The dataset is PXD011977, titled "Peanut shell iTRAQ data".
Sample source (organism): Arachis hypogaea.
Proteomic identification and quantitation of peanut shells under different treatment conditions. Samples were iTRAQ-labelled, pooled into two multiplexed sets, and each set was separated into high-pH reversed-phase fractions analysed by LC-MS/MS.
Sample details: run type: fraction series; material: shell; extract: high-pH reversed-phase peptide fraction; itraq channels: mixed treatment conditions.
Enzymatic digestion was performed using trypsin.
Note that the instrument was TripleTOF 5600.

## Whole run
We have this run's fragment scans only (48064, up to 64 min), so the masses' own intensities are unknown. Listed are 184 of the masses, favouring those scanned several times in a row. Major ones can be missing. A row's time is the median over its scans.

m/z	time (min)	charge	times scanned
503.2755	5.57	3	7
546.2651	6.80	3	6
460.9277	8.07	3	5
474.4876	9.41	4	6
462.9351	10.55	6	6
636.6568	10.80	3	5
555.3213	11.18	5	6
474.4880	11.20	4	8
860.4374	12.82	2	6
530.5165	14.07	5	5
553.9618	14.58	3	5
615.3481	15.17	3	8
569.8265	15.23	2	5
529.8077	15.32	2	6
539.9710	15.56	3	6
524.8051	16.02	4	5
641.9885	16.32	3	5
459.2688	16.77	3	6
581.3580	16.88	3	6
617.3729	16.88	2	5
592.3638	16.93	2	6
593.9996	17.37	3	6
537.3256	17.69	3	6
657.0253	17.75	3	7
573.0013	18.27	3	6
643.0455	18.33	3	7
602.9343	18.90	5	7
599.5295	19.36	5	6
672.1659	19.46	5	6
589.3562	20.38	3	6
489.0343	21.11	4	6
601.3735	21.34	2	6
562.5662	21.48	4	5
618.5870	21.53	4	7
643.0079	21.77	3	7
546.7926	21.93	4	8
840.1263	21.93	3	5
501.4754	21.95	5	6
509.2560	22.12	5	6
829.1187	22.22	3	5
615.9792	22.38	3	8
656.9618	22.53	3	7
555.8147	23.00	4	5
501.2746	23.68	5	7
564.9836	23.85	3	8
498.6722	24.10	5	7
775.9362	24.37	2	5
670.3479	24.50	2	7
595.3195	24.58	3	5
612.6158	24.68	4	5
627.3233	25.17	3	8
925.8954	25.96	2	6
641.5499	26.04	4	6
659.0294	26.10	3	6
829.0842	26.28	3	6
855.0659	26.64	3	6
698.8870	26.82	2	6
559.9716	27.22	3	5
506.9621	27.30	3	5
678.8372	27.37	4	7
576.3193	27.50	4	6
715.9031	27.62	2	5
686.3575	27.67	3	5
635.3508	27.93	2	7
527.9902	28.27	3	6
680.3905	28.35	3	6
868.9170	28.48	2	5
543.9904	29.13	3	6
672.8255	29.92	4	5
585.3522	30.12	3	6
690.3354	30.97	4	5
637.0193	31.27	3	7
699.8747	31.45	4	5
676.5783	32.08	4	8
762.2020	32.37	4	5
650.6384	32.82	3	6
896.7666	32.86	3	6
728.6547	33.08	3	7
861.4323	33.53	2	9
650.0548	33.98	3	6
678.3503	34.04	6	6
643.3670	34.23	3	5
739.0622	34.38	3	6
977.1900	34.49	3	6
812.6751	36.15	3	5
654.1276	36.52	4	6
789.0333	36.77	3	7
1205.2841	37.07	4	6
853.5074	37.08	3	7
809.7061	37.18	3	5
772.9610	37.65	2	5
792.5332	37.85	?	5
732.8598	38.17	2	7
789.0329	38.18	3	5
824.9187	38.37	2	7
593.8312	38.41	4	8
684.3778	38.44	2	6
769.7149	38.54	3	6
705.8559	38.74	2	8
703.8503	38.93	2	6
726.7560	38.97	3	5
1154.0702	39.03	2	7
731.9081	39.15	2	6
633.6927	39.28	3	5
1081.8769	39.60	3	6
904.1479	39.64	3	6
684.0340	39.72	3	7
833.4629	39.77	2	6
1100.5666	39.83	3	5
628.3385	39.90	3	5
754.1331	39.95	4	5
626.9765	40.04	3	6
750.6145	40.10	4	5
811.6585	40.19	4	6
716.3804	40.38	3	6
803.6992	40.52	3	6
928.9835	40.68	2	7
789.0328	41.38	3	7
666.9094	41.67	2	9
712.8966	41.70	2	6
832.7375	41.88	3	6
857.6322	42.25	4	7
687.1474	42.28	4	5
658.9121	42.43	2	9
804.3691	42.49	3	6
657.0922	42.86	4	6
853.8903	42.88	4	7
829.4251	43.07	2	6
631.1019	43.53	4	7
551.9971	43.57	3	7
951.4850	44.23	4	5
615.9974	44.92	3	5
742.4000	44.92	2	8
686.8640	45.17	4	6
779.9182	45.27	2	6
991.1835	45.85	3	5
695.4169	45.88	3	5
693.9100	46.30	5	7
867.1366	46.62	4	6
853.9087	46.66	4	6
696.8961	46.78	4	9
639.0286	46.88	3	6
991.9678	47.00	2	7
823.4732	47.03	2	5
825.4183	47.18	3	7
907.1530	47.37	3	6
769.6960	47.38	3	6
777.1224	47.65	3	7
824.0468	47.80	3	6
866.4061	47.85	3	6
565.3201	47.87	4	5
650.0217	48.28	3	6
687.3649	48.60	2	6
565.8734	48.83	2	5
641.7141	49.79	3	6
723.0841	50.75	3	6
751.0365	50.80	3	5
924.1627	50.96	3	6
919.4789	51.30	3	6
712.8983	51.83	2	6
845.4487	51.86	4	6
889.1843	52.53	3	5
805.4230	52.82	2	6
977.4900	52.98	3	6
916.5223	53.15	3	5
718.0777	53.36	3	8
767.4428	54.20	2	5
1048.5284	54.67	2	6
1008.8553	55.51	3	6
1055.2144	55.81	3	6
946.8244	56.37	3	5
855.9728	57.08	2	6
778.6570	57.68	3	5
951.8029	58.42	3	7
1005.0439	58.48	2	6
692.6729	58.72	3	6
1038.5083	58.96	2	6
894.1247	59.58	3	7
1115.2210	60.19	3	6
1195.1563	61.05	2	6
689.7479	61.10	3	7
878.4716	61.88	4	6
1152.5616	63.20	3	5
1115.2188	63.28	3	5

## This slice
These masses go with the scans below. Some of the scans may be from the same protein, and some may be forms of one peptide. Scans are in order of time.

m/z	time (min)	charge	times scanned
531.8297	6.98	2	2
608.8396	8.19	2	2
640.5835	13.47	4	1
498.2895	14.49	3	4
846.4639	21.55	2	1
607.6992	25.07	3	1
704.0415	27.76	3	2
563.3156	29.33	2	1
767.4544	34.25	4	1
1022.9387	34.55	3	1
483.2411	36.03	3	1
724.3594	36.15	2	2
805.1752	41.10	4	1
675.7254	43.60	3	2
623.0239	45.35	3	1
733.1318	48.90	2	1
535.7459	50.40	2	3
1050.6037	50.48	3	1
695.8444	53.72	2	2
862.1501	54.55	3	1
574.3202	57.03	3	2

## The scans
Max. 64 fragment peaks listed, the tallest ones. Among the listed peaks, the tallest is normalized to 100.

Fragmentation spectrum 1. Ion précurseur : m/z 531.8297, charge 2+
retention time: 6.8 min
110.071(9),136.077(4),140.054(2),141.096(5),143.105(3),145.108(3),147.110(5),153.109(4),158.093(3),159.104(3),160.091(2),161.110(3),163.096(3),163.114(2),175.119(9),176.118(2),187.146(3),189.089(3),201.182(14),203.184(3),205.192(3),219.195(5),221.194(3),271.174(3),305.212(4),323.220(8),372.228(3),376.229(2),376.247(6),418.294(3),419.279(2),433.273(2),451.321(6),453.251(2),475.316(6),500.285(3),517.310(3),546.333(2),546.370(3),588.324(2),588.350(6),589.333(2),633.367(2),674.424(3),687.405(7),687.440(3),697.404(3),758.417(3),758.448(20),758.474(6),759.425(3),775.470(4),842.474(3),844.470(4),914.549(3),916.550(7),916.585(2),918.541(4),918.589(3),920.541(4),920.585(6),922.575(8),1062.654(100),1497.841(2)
First choice: (+304.21)-AVAQTIR (prob. 99%)
Protein: Uncharacterized protein (Ahy_B06g080530, A0A444YI88)
Identified fragments:
m/z 158.093: y1-NH3
m/z 175.119: y1
m/z 271.174: y2-NH3
m/z 305.212: tag ion
m/z 372.228: y3-NH3
m/z 376.247: b1
m/z 475.316: b2
m/z 500.285: y4-NH3
m/z 517.310: y4
m/z 588.350: y5
m/z 674.424: b4
m/z 687.405: y6
m/z 758.448: b5-NH3
m/z 775.470: b5
m/z 1062.654: parent

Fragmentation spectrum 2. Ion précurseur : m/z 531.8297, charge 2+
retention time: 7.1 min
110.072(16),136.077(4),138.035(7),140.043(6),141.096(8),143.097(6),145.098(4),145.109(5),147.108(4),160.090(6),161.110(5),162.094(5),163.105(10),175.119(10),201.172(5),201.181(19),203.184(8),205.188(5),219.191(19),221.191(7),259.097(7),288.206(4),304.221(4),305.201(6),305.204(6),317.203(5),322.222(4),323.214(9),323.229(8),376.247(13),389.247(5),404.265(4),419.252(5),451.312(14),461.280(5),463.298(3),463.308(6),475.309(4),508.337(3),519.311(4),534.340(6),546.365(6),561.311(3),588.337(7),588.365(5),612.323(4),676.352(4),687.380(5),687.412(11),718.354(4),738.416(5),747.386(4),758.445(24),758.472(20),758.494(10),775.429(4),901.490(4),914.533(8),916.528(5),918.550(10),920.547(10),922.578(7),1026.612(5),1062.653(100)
Same precursor as scan 1 and at about the same time. Shared peaks include scan 1's b1, b2, y1, y5 and y6.
First choice: (+304.21)-AVAQTIR (prob. 98%)
Protein: Uncharacterized protein (Ahy_B06g080530, A0A444YI88)
Identified fragments:
m/z 175.119: y1
m/z 288.206: y2
m/z 376.247: b1
m/z 389.247: y3
m/z 475.309: b2
m/z 546.365: b3
m/z 588.337: y5
m/z 687.412: y6
m/z 758.445: b5-NH3
m/z 1062.653: parent

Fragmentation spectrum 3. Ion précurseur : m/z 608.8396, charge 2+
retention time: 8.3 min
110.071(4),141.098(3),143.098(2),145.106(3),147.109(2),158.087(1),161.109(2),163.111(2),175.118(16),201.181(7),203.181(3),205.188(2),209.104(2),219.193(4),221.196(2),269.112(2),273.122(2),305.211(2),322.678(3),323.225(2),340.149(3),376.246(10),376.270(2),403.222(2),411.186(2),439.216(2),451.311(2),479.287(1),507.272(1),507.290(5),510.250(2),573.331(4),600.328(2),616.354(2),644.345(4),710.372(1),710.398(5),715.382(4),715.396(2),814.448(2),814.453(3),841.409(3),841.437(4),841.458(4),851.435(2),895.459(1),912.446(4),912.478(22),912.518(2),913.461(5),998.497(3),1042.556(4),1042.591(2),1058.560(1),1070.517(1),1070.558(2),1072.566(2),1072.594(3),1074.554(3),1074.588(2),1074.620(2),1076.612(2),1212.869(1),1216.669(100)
First choice: (+304.21)-AMHAVIDR (prob. 99%)
Protein: Ribulose bisphosphate carboxylase large chain (Ahy_B02g059664, A0A445AH34)
Identified fragments:
m/z 110.071: H immonium
m/z 175.118: y1
m/z 273.122: y2-NH3
m/z 305.211: tag ion
m/z 376.246: b1
m/z 403.222: y3
m/z 479.287: a2
m/z 507.290: b2
m/z 573.331: y5
m/z 600.328: parent-NH3^2
m/z 616.354: a3
m/z 644.345: b3
m/z 710.398: y6
m/z 715.382: b4
m/z 814.453: b5
m/z 841.437: y7
m/z 1042.556: b7
m/z 1216.669: parent

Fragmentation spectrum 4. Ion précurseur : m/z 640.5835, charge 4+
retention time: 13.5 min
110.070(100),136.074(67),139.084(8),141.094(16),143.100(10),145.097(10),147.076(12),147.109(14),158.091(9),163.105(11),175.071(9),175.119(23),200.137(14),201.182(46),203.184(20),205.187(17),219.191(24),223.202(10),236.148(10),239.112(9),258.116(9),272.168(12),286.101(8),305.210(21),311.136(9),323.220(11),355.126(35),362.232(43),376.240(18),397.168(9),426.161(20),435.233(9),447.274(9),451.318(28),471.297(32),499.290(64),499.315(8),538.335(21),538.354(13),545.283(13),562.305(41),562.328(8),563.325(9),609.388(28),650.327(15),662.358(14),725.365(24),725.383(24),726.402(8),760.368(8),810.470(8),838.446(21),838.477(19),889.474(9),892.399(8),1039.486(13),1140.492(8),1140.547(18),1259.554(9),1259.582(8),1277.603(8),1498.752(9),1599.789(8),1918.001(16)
First choice: (+304.21)-GHYLNATAGTC(+57.02)EEMIK(+304.21)R (prob. 90%)
Protein: Ribulose bisphosphate carboxylase large chain (Ahy_B02g059664, A0A445AH34)
Identified fragments:
m/z 110.070: H immonium
m/z 136.074: Y immonium
m/z 158.091: y1-NH3
m/z 175.119: y1
m/z 305.210: tag ion
m/z 362.232: b1
m/z 471.297: a2
m/z 499.290: b2
m/z 662.358: b3
m/z 889.474: b5
m/z 1498.752: y10
m/z 1599.789: y11

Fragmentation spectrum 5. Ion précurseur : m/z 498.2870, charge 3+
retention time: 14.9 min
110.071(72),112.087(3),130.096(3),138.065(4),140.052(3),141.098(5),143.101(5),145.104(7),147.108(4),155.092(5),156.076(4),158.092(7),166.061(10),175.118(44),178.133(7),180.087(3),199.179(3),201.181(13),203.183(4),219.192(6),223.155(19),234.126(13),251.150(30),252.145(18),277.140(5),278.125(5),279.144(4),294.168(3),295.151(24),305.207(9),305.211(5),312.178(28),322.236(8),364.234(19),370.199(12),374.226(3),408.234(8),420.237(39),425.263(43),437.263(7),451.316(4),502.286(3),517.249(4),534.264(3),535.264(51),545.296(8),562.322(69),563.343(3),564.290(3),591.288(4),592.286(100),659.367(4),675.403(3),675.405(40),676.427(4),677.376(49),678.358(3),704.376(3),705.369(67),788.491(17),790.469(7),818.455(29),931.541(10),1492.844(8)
First choice: (+304.21)-DN(+0.98)GLLLHIHR (prob. 99%)
Protein: Ribulose bisphosphate carboxylase large chain (Ahy_B02g059664, A0A445AH34)
Identified fragments:
m/z 110.071: H immonium
m/z 112.087: R-NH3 immonium
m/z 158.092: y1-NH3
m/z 175.118: y1
m/z 223.155: LH-CO internal
m/z 251.150: LH internal
m/z 294.168: y2-H2O
m/z 295.151: y2-NH3
m/z 305.211: tag ion
m/z 312.178: y2
m/z 364.234: LLH internal
m/z 408.234: y3-NH3
m/z 420.237: b1
m/z 425.263: y3
m/z 517.249: b2-H2O
m/z 535.264: b2
m/z 545.296: y4-NH3
m/z 562.322: y4
m/z 564.290: a3
m/z 592.286: b3
m/z 675.405: y5
m/z 677.376: a4
m/z 705.369: b4
m/z 788.491: y6
m/z 818.455: b5
m/z 931.541: b6
m/z 1492.844: parent

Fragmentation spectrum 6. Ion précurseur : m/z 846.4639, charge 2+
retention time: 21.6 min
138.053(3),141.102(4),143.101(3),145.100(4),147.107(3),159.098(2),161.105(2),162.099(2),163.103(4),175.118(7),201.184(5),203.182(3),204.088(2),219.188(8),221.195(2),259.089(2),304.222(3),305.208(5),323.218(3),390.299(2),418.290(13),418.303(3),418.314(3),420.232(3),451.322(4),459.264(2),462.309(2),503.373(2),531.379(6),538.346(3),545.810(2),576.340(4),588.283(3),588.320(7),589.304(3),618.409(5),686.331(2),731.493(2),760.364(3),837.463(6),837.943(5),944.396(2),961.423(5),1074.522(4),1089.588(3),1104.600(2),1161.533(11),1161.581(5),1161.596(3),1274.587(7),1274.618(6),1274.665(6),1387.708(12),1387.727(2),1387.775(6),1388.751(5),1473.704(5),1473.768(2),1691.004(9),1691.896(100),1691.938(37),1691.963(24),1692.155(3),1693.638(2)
First choice: (+304.21)-LISLNSGDENAVR (prob. 99%)
Protein: 3-hydroxyisobutyryl-CoA hydrolase (Ahy_A10g050669, A0A445BA00)
Identified fragments:
m/z 175.118: y1
m/z 305.208: tag ion
m/z 390.299: a1
m/z 418.303: b1
m/z 459.264: y4
m/z 503.373: a2
m/z 531.379: b2
m/z 588.320: y5
m/z 618.409: b3
m/z 731.493: b4
m/z 760.364: y7
m/z 837.463: parent-H2O^2
m/z 837.943: parent-NH3^2
m/z 944.396: y9-NH3
m/z 961.423: y9
m/z 1074.522: y10
m/z 1104.600: b8
m/z 1161.533: y11
m/z 1274.618: y12

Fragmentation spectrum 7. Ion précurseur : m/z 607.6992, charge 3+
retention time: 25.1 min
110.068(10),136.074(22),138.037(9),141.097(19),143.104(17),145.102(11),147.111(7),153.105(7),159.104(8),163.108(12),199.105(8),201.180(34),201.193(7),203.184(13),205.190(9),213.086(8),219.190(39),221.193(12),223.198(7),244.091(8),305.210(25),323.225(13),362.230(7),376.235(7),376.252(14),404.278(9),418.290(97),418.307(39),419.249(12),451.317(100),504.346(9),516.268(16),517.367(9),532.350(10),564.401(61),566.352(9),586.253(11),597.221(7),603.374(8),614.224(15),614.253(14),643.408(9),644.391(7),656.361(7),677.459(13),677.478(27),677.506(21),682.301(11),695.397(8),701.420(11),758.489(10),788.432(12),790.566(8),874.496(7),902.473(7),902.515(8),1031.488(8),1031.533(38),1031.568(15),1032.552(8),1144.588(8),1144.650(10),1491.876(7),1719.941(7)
First choice: (+304.21)-LPEGSNEILLK(+304.21) (prob. 99%)
Protein: 2-alkenal reductase (NADP(+)-dependent) (Ahy_A02g009978, A0A445EIT0)
Identified fragments:
m/z 305.210: tag ion
m/z 418.290: b1
m/z 451.317: y1
m/z 564.401: y2
m/z 644.391: b3
m/z 677.478: y3
m/z 701.420: b4
m/z 788.432: b5
m/z 790.566: y4
m/z 874.496: a6
m/z 902.473: b6
m/z 1031.533: b7

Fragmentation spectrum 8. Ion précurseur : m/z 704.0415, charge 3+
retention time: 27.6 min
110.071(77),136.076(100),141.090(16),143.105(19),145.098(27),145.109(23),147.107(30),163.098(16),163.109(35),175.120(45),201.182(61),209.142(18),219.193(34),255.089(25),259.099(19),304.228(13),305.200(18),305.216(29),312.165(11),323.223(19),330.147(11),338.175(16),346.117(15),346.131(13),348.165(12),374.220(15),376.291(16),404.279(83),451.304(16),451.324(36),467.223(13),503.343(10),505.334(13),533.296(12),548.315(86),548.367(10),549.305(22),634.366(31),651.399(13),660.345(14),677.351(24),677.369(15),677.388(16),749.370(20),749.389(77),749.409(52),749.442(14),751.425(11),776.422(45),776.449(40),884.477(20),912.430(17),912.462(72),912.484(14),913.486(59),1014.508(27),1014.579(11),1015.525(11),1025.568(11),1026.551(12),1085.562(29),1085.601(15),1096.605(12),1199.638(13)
First choice: (+304.21)-VTEDYIATHVEPIYR (prob. 99%)
Protein: O-fucosyltransferase family protein (Ahy_B09g094593, A0A444XBP1)
Identified fragments:
m/z 110.071: H immonium
m/z 136.076: Y immonium
m/z 175.120: y1
m/z 376.291: a1
m/z 404.279: b1
m/z 467.223: THVE internal
m/z 505.334: b2
m/z 548.315: y4
m/z 634.366: b3
m/z 660.345: y5-NH3
m/z 677.369: y5
m/z 749.389: b4
m/z 776.422: y6
m/z 912.462: b5
m/z 913.486: y7
m/z 1085.562: y9

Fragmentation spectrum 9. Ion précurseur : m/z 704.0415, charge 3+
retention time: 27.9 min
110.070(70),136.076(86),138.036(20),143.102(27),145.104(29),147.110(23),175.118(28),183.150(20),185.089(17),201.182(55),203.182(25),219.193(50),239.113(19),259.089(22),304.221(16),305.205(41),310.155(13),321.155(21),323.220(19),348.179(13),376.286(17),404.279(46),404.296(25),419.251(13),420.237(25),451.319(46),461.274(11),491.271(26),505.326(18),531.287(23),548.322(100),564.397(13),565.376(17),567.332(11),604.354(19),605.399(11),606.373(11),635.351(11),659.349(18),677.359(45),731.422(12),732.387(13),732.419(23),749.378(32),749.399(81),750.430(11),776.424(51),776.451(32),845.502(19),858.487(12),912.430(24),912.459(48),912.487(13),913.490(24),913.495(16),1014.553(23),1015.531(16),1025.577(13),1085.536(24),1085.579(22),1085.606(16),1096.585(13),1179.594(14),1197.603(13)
The same precursor as scan 8 and at about the same time. Recurring here: that scan's b4, b5, y1, y4, y5, y6, y7 and y9.
First choice: (+304.21)-VTEDYIATHVEPIYR (prob. 99%)
Protein: O-fucosyltransferase family protein (Ahy_B09g094593, A0A444XBP1)
Identified fragments:
m/z 110.070: H immonium
m/z 136.076: Y immonium
m/z 175.118: y1
m/z 239.113: TH internal
m/z 321.155: y2-NH3
m/z 376.286: a1
m/z 404.279: b1
m/z 505.326: b2
m/z 531.287: y4-NH3
m/z 548.322: y4
m/z 606.373: a3
m/z 659.349: y5-H2O
m/z 677.359: y5
m/z 749.399: b4
m/z 776.424: y6
m/z 912.459: b5
m/z 913.490: y7
m/z 1014.553: y8
m/z 1085.579: y9
m/z 1096.585: b7

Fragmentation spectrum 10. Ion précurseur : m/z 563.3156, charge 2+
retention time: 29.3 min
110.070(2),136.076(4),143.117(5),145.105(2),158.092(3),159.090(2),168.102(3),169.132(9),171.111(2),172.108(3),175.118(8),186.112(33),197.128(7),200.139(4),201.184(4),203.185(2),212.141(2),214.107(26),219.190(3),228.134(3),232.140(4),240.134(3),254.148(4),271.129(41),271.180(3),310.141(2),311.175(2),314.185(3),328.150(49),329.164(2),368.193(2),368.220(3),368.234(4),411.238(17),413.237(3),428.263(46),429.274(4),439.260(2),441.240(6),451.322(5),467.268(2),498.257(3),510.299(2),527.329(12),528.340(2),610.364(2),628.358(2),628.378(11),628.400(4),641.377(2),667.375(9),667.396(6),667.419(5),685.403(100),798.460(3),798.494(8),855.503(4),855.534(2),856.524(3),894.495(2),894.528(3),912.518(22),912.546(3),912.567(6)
First choice: (+304.21)-TFNLNGR (prob. 25%); or something unlisted (prob. 75%)
Protein: Protein EXORDIUM-like (Ahy_B09g097663, A0A444XQ16), if the peptide is right
Identified fragments:
m/z 158.092: y1-NH3
m/z 175.118: y1
m/z 232.140: y2
m/z 667.375: b3
m/z 894.495: b5

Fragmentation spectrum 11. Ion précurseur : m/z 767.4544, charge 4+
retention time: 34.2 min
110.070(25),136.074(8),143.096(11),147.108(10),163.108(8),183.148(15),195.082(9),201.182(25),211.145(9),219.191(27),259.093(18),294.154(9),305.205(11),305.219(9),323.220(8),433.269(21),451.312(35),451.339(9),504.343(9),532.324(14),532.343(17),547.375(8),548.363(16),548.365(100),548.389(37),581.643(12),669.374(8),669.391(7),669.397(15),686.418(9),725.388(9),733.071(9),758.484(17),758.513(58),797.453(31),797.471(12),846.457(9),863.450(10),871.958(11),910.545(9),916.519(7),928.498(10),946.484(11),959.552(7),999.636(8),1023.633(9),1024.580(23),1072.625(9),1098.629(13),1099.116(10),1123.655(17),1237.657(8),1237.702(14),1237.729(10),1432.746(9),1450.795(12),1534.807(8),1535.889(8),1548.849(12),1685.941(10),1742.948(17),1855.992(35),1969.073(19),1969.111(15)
First choice: (+304.21)-QVHQLNVNPDVHGILVQLPLPK(+304.21) (prob. 99%)
Protein: Uncharacterized protein (Ahy_B06g080530, A0A444YI88)
Identified fragments:
m/z 110.070: H immonium
m/z 183.148: LP-CO internal
m/z 211.145: LP internal
m/z 294.154: VHG internal
m/z 433.269: b1
m/z 451.312: y1
m/z 504.343: a2
m/z 532.343: b2
m/z 548.365: y2
m/z 581.643: b13^3
m/z 669.397: b3
m/z 725.388: b10^2
m/z 758.513: y4
m/z 797.453: b4
m/z 863.450: b13-NH3^2
m/z 871.958: b13^2
m/z 910.545: b5
m/z 928.498: b14^2
m/z 999.636: y6
m/z 1024.580: b6
m/z 1098.629: b17^2
m/z 1123.655: b7
m/z 1237.702: b8
m/z 1432.746: b10-NH3
m/z 1548.849: b11
m/z 1742.948: b13
m/z 1855.992: b14
m/z 1969.073: b15

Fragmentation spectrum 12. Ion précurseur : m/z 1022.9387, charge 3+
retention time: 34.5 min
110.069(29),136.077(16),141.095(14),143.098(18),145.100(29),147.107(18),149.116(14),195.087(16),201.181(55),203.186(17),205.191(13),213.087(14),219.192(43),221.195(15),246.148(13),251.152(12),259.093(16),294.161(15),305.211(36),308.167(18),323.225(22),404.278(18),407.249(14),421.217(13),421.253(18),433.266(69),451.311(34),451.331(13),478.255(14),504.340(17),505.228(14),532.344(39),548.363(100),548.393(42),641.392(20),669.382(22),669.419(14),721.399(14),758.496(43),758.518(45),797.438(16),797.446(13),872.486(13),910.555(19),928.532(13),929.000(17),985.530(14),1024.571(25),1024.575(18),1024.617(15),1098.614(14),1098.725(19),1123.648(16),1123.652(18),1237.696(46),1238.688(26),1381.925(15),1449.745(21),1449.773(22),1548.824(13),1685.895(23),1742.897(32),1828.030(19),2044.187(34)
Same neutral mass as scan 11, in a different charge state and at about the same time. The peaks in common include scan 11's b6, b7, b8, b11, b17^2, y1, y2 and y4.
First choice: (+304.21)-QVHQLNVNPDVHGILVQLPLPK(+304.21) (prob. 99%)
Protein: Uncharacterized protein (Ahy_B06g080530, A0A444YI88)
Identified fragments:
m/z 110.069: H immonium
m/z 195.087: HG internal
m/z 213.087: PD internal
m/z 305.211: tag ion
m/z 421.253: HGIL internal
m/z 433.266: b1
m/z 451.311: y1
m/z 504.340: a2
m/z 532.344: b2
m/z 548.363: y2
m/z 641.392: a3
m/z 758.518: y4
m/z 797.446: b4
m/z 910.555: b5
m/z 1024.575: b6
m/z 1098.614: b17^2
m/z 1098.725: y7
m/z 1123.652: b7
m/z 1237.696: b8
m/z 1381.925: y10
m/z 1449.773: b10
m/z 1548.824: b11
m/z 1685.895: b12
m/z 1742.897: b13

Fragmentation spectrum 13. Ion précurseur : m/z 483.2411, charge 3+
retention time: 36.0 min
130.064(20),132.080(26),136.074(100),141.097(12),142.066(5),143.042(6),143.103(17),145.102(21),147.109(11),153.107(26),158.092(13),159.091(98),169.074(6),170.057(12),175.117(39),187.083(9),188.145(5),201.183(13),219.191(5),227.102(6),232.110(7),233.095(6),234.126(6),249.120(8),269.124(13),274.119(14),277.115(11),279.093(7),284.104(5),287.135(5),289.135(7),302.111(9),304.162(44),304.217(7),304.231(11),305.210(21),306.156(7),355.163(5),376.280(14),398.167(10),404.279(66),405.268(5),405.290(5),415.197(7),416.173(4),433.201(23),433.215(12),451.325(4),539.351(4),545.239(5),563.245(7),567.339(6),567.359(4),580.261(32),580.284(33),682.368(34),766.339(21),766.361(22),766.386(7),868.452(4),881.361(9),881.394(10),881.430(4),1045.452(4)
First choice: (+304.21)-VYDWFEER (prob. 99%)
Protein: Cytochrome b6 (Ahy_A02g007939, A0A445EDG2)
Identified fragments:
m/z 136.074: Y immonium
m/z 158.092: y1-NH3
m/z 159.091: W immonium
m/z 175.117: y1
m/z 274.119: DW-CO internal
m/z 287.135: y2-NH3
m/z 302.111: DW internal
m/z 304.162: y2
m/z 305.210: tag ion
m/z 376.280: a1
m/z 404.279: b1
m/z 415.197: y3-H2O
m/z 416.173: y3-NH3
m/z 433.201: y3
m/z 539.351: a2
m/z 563.245: y4-NH3
m/z 567.339: b2
m/z 580.284: y4
m/z 682.368: b3
m/z 766.361: y5
m/z 868.452: b4
m/z 881.394: y6

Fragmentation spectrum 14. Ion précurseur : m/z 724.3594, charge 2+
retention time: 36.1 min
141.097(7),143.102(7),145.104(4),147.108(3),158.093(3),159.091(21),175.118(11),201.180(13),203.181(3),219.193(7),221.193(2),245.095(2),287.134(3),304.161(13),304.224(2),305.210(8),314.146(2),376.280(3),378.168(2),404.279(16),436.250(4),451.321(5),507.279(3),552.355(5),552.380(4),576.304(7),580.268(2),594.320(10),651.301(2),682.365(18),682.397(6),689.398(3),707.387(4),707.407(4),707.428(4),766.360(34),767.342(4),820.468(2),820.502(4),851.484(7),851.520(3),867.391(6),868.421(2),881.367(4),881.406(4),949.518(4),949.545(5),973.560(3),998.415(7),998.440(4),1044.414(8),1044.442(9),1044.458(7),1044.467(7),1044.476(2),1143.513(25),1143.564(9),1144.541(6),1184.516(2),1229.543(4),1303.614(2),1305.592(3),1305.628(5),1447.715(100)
Same neutral mass as scan 13, in a different charge state and at about the same time. Recurring here: scan 13's b1, b3, y1, y2 and y5.
First choice: (+304.21)-VYDWFEER (prob. 99%)
Protein: Cytochrome b6 (Ahy_A02g007939, A0A445EDG2)
Identified fragments:
m/z 158.093: y1-NH3
m/z 159.091: W immonium
m/z 175.118: y1
m/z 287.134: y2-NH3
m/z 304.161: y2
m/z 305.210: tag ion
m/z 376.280: a1
m/z 404.279: b1
m/z 580.268: y4
m/z 682.365: b3
m/z 766.360: y5
m/z 881.367: y6
m/z 1044.442: y7
m/z 1144.541: b6
m/z 1447.715: parent

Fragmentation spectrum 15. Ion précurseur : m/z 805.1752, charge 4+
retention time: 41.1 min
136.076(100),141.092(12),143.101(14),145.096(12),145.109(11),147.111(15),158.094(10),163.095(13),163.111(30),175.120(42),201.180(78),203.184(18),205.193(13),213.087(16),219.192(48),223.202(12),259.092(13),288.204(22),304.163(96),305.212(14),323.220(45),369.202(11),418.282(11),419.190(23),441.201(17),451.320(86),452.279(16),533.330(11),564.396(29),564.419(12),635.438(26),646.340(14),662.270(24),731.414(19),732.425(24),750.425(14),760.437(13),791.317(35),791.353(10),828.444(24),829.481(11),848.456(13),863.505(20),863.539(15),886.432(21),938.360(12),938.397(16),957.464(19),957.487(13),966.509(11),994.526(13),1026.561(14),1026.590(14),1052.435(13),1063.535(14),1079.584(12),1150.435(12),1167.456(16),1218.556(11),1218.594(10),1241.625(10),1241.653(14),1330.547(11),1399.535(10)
First choice: (+304.21)-FGFDDAFNYK(+304.21)EEPDLDAALK(+304.21) (prob. 90%)
Protein: 2-alkenal reductase (NADP(+)-dependent) (Ahy_A02g009978, A0A445EIT0)
Identified fragments:
m/z 136.076: Y immonium
m/z 305.212: tag ion
m/z 451.320: y1
m/z 452.279: b1
m/z 564.396: y2
m/z 635.438: y3
m/z 886.432: b5
m/z 957.464: b6
m/z 1218.556: b8

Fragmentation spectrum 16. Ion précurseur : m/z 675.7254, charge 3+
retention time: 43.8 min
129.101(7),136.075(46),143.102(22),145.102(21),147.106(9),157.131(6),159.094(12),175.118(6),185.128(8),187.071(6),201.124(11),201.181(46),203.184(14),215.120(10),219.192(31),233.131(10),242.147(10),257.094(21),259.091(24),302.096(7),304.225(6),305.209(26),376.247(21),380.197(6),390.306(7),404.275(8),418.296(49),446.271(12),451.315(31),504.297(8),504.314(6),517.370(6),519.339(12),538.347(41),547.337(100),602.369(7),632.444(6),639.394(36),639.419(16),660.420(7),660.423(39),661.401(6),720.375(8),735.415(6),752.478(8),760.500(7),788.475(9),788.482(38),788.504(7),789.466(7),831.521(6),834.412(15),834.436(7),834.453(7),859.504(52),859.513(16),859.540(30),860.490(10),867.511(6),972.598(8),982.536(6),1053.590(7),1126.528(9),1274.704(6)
First choice: (+304.21)-LEIQAIADDITSK(+304.21) (prob. 99%)
Protein: a variant or close relative of Cytochrome b6 (Ahy_A02g007939, A0A445EDG2)
Identified fragments:
m/z 302.096: ADD internal
m/z 305.209: tag ion
m/z 418.296: b1
m/z 451.315: y1
m/z 519.339: a2
m/z 538.347: y2
m/z 547.337: b2
m/z 639.394: y3
m/z 660.423: b3
m/z 752.478: y4
m/z 788.482: b4
m/z 831.521: a5
m/z 859.513: b5
m/z 867.511: y5
m/z 972.598: b6
m/z 982.536: y6

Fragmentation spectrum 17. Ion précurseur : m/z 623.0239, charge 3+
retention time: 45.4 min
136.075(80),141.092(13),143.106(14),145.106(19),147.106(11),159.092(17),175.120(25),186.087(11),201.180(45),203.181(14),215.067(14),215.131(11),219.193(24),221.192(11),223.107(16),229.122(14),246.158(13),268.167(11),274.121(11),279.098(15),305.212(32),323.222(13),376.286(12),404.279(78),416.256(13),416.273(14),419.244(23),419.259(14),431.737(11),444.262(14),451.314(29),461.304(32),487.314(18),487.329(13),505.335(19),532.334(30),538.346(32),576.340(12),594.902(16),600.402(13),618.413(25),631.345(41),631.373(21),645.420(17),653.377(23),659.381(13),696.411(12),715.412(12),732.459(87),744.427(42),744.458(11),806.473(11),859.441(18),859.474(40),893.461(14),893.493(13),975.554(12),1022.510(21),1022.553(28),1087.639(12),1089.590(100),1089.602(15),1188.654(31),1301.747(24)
First choice: (+304.21)-VTLNIYDLSQGLAR (prob. 99%)
Protein: PPPDE domain-containing protein (Ahy_A08g037810, A0A445BRY7)
Identified fragments:
m/z 136.075: Y immonium
m/z 175.120: y1
m/z 246.158: y2
m/z 305.212: tag ion
m/z 376.286: a1
m/z 404.279: b1
m/z 416.256: y4
m/z 487.314: b2-H2O
m/z 505.335: b2
m/z 600.402: b3-H2O
m/z 618.413: b3
m/z 631.345: y6
m/z 732.459: b4
m/z 744.427: y7
m/z 859.474: y8
m/z 1022.510: y9

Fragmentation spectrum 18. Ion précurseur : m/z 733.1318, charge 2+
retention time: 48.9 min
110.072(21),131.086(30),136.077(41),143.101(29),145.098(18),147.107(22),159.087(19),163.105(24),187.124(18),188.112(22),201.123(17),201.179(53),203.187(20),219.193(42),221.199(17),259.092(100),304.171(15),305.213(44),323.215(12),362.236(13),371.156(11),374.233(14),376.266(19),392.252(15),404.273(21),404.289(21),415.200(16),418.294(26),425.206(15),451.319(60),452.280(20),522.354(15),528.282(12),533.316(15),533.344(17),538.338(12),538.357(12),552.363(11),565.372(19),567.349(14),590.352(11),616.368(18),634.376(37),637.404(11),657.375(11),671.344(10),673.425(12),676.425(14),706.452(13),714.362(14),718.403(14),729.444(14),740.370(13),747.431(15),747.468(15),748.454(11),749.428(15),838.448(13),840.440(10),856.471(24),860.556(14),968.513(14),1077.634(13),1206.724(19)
First choice: unknown

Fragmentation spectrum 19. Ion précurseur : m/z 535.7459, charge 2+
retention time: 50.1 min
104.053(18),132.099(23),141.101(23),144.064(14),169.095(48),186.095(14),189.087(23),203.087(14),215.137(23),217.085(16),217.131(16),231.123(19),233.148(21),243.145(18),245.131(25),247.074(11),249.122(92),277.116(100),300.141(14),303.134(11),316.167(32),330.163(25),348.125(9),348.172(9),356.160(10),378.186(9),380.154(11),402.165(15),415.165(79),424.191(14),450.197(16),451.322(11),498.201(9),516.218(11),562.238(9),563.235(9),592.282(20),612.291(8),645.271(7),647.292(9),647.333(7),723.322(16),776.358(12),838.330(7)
First choice: FEFPAMDTL (prob. 98%)
Protein: Ribulose bisphosphate carboxylase large chain (Ahy_B02g059664, A0A445AH34)
Identified fragments:
m/z 104.053: M immonium
m/z 215.137: y2-H2O
m/z 233.148: y2
m/z 249.122: a2
m/z 277.116: b2
m/z 330.163: y3-H2O
m/z 348.172: y3
m/z 415.165: PAMD internal
m/z 424.191: b3
m/z 592.282: b5
m/z 723.322: b6
m/z 776.358: y7-H2O
m/z 838.330: b7

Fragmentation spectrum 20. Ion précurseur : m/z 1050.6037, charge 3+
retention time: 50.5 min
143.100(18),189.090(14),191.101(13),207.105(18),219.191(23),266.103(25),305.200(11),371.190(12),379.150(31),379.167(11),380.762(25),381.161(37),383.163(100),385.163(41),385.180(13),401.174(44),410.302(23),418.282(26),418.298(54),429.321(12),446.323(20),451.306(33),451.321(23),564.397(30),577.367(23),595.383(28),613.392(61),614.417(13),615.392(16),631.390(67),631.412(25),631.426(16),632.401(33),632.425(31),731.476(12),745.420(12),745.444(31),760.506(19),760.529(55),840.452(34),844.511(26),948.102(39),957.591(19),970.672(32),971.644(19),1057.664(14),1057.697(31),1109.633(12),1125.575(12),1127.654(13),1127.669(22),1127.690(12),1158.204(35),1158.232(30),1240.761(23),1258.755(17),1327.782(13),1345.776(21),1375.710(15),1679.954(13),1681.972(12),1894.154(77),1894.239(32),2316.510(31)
First choice: no peptide assigned

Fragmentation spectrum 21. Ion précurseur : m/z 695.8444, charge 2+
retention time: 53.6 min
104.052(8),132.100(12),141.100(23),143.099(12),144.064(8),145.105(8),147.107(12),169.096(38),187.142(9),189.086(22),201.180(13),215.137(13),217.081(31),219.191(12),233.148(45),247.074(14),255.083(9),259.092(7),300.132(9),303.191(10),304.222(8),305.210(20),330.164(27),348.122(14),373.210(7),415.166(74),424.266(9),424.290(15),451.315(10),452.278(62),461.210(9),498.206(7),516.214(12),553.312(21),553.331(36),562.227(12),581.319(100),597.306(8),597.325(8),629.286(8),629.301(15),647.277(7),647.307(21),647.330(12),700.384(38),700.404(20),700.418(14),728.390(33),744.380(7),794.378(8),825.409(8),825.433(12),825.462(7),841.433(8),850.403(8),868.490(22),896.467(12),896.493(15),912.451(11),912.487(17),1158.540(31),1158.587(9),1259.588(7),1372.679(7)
First choice: (+304.21)-FEFPAM(+15.99)DTL (prob. 98%)
Protein: Ribulose bisphosphate carboxylase large chain (Ahy_B02g059664, A0A445AH34)
Identified fragments:
m/z 104.052: M immonium
m/z 132.100: y1
m/z 215.137: y2-H2O
m/z 233.148: y2
m/z 305.210: tag ion
m/z 330.164: y3-H2O
m/z 424.290: a1
m/z 452.278: b1
m/z 553.331: a2
m/z 581.319: b2
m/z 700.404: a3
m/z 728.390: b3
m/z 825.433: b4
m/z 1158.540: b7
m/z 1259.588: b8

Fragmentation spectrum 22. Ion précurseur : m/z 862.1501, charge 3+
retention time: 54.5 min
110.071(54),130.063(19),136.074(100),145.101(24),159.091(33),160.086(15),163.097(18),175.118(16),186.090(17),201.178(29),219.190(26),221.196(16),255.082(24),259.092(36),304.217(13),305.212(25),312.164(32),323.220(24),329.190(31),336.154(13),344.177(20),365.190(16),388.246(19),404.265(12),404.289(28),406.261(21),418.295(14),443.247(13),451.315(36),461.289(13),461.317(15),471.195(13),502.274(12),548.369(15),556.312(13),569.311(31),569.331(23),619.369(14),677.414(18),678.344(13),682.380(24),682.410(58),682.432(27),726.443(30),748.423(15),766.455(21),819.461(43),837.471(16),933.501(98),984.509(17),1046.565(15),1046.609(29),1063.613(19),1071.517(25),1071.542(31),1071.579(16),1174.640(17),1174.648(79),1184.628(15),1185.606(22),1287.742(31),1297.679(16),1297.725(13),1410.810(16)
First choice: (+304.21)-TYIHNIQIILSEELGVQPGR (prob. 99%)
Protein: Glucose-6-phosphate 1-dehydrogenase (Ahy_A06g027291, A0A445CN56)
Identified fragments:
m/z 110.071: H immonium
m/z 136.074: Y immonium
m/z 175.118: y1
m/z 259.092: EE internal
m/z 305.212: tag ion
m/z 312.164: y3-NH3
m/z 329.190: y3
m/z 365.190: IHN internal
m/z 406.261: b1
m/z 443.247: ILSE internal
m/z 556.312: y5
m/z 569.331: b2
m/z 682.410: b3
m/z 819.461: b4
m/z 837.471: y8-H2O
m/z 933.501: b5
m/z 984.509: y9
m/z 1046.609: b6
m/z 1071.542: y10
m/z 1174.648: b7
m/z 1184.628: y11
m/z 1287.742: b8
m/z 1297.725: y12
m/z 1410.810: y13

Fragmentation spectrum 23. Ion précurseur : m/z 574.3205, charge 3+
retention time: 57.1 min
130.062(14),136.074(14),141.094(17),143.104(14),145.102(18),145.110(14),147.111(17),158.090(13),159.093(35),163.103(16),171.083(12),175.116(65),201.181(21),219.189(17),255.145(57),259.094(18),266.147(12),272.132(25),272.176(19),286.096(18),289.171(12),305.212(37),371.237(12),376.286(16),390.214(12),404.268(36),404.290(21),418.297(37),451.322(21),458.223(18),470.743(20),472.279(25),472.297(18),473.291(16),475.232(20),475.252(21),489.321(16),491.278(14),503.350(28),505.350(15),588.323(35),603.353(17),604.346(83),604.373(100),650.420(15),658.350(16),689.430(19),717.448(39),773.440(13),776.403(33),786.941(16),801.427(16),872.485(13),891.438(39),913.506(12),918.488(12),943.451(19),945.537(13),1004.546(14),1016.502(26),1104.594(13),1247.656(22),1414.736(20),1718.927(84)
First choice: (+304.21)-LADLLDSTLWNR (prob. 99%)
Protein: Dynamin-type G domain-containing protein (Ahy_A03g010531, A0A445DML0)
Identified fragments:
m/z 158.090: y1-NH3
m/z 159.093: W immonium
m/z 175.116: y1
m/z 272.132: y2-NH3
m/z 305.212: tag ion
m/z 418.297: b1
m/z 458.223: y3-NH3
m/z 475.232: y3
m/z 588.323: y4
m/z 604.373: b3
m/z 717.448: b4
m/z 776.403: y6
m/z 891.438: y7
m/z 945.537: b6

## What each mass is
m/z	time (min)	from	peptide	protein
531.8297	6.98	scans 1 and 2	(+304.21)-AVAQTIR	Uncharacterized protein (A0A444YI88)
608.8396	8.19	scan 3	(+304.21)-AMHAVIDR	Ribulose bisphosphate carboxylase large chain (A0A445AH34)
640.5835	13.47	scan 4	(+304.21)-GHYLNATAGTC(+57.02)EEMIK(+304.21)R	Ribulose bisphosphate carboxylase large chain (A0A445AH34)
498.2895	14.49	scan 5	(+304.21)-DN(+0.98)GLLLHIHR	Ribulose bisphosphate carboxylase large chain (A0A445AH34)
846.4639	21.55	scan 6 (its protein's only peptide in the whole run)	(+304.21)-LISLNSGDENAVR	3-hydroxyisobutyryl-CoA hydrolase (A0A445BA00) (rests on one peptide)
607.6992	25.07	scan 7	(+304.21)-LPEGSNEILLK(+304.21)	2-alkenal reductase (NADP(+)-dependent) (A0A445EIT0)
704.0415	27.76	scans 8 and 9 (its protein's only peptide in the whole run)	(+304.21)-VTEDYIATHVEPIYR	O-fucosyltransferase family protein (A0A444XBP1) (rests on one peptide)
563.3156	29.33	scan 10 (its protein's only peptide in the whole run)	(+304.21)-TFNLNGR (only a guess)	Protein EXORDIUM-like (A0A444XQ16), if the peptide is right (rests on one peptide)
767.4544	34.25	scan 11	(+304.21)-QVHQLNVNPDVHGILVQLPLPK(+304.21)	Uncharacterized protein (A0A444YI88)
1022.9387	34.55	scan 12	(+304.21)-QVHQLNVNPDVHGILVQLPLPK(+304.21)	Uncharacterized protein (A0A444YI88)
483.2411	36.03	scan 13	(+304.21)-VYDWFEER	Cytochrome b6 (A0A445EDG2)
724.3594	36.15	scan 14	(+304.21)-VYDWFEER	Cytochrome b6 (A0A445EDG2)
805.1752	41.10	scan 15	(+304.21)-FGFDDAFNYK(+304.21)EEPDLDAALK(+304.21)	2-alkenal reductase (NADP(+)-dependent) (A0A445EIT0)
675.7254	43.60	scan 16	(+304.21)-LEIQAIADDITSK(+304.21)	a variant or close relative of Cytochrome b6 (A0A445EDG2)
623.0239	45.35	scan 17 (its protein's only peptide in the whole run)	(+304.21)-VTLNIYDLSQGLAR	PPPDE domain-containing protein (A0A445BRY7) (rests on one peptide)
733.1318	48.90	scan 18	unlabelled	-
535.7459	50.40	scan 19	FEFPAMDTL	Ribulose bisphosphate carboxylase large chain (A0A445AH34)
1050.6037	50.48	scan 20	unlabelled	-
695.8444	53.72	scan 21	(+304.21)-FEFPAM(+15.99)DTL	Ribulose bisphosphate carboxylase large chain (A0A445AH34)
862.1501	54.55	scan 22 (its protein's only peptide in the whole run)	(+304.21)-TYIHNIQIILSEELGVQPGR	Glucose-6-phosphate 1-dehydrogenase (A0A445CN56) (rests on one peptide)
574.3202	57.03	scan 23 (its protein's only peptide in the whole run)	(+304.21)-LADLLDSTLWNR	Dynamin-type G domain-containing protein (A0A445DML0) (rests on one peptide)

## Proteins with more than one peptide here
- Scans 1, 2, 11 and 12: 2 peptides of Uncharacterized protein (Ahy_B06g080530, A0A444YI88). These scans cover residues 77-83 and 149-170 of its 395 residues.
- Scans 3, 4, 5, 19 and 21: 4 peptides of Ribulose bisphosphate carboxylase large chain (Ahy_B02g059664, A0A445AH34). These scans cover residues 244-260, 293-310 and 474-482 of its 482 residues.
- Scans 7 and 15: 2 peptides of 2-alkenal reductase (NADP(+)-dependent) (Ahy_A02g009978, A0A445EIT0). These scans cover residues 35-45 and 198-217 of its 343 residues.
- Scans 13, 14 and 16: 2 peptides of Cytochrome b6 (Ahy_A02g007939, A0A445EDG2) or of its close relatives.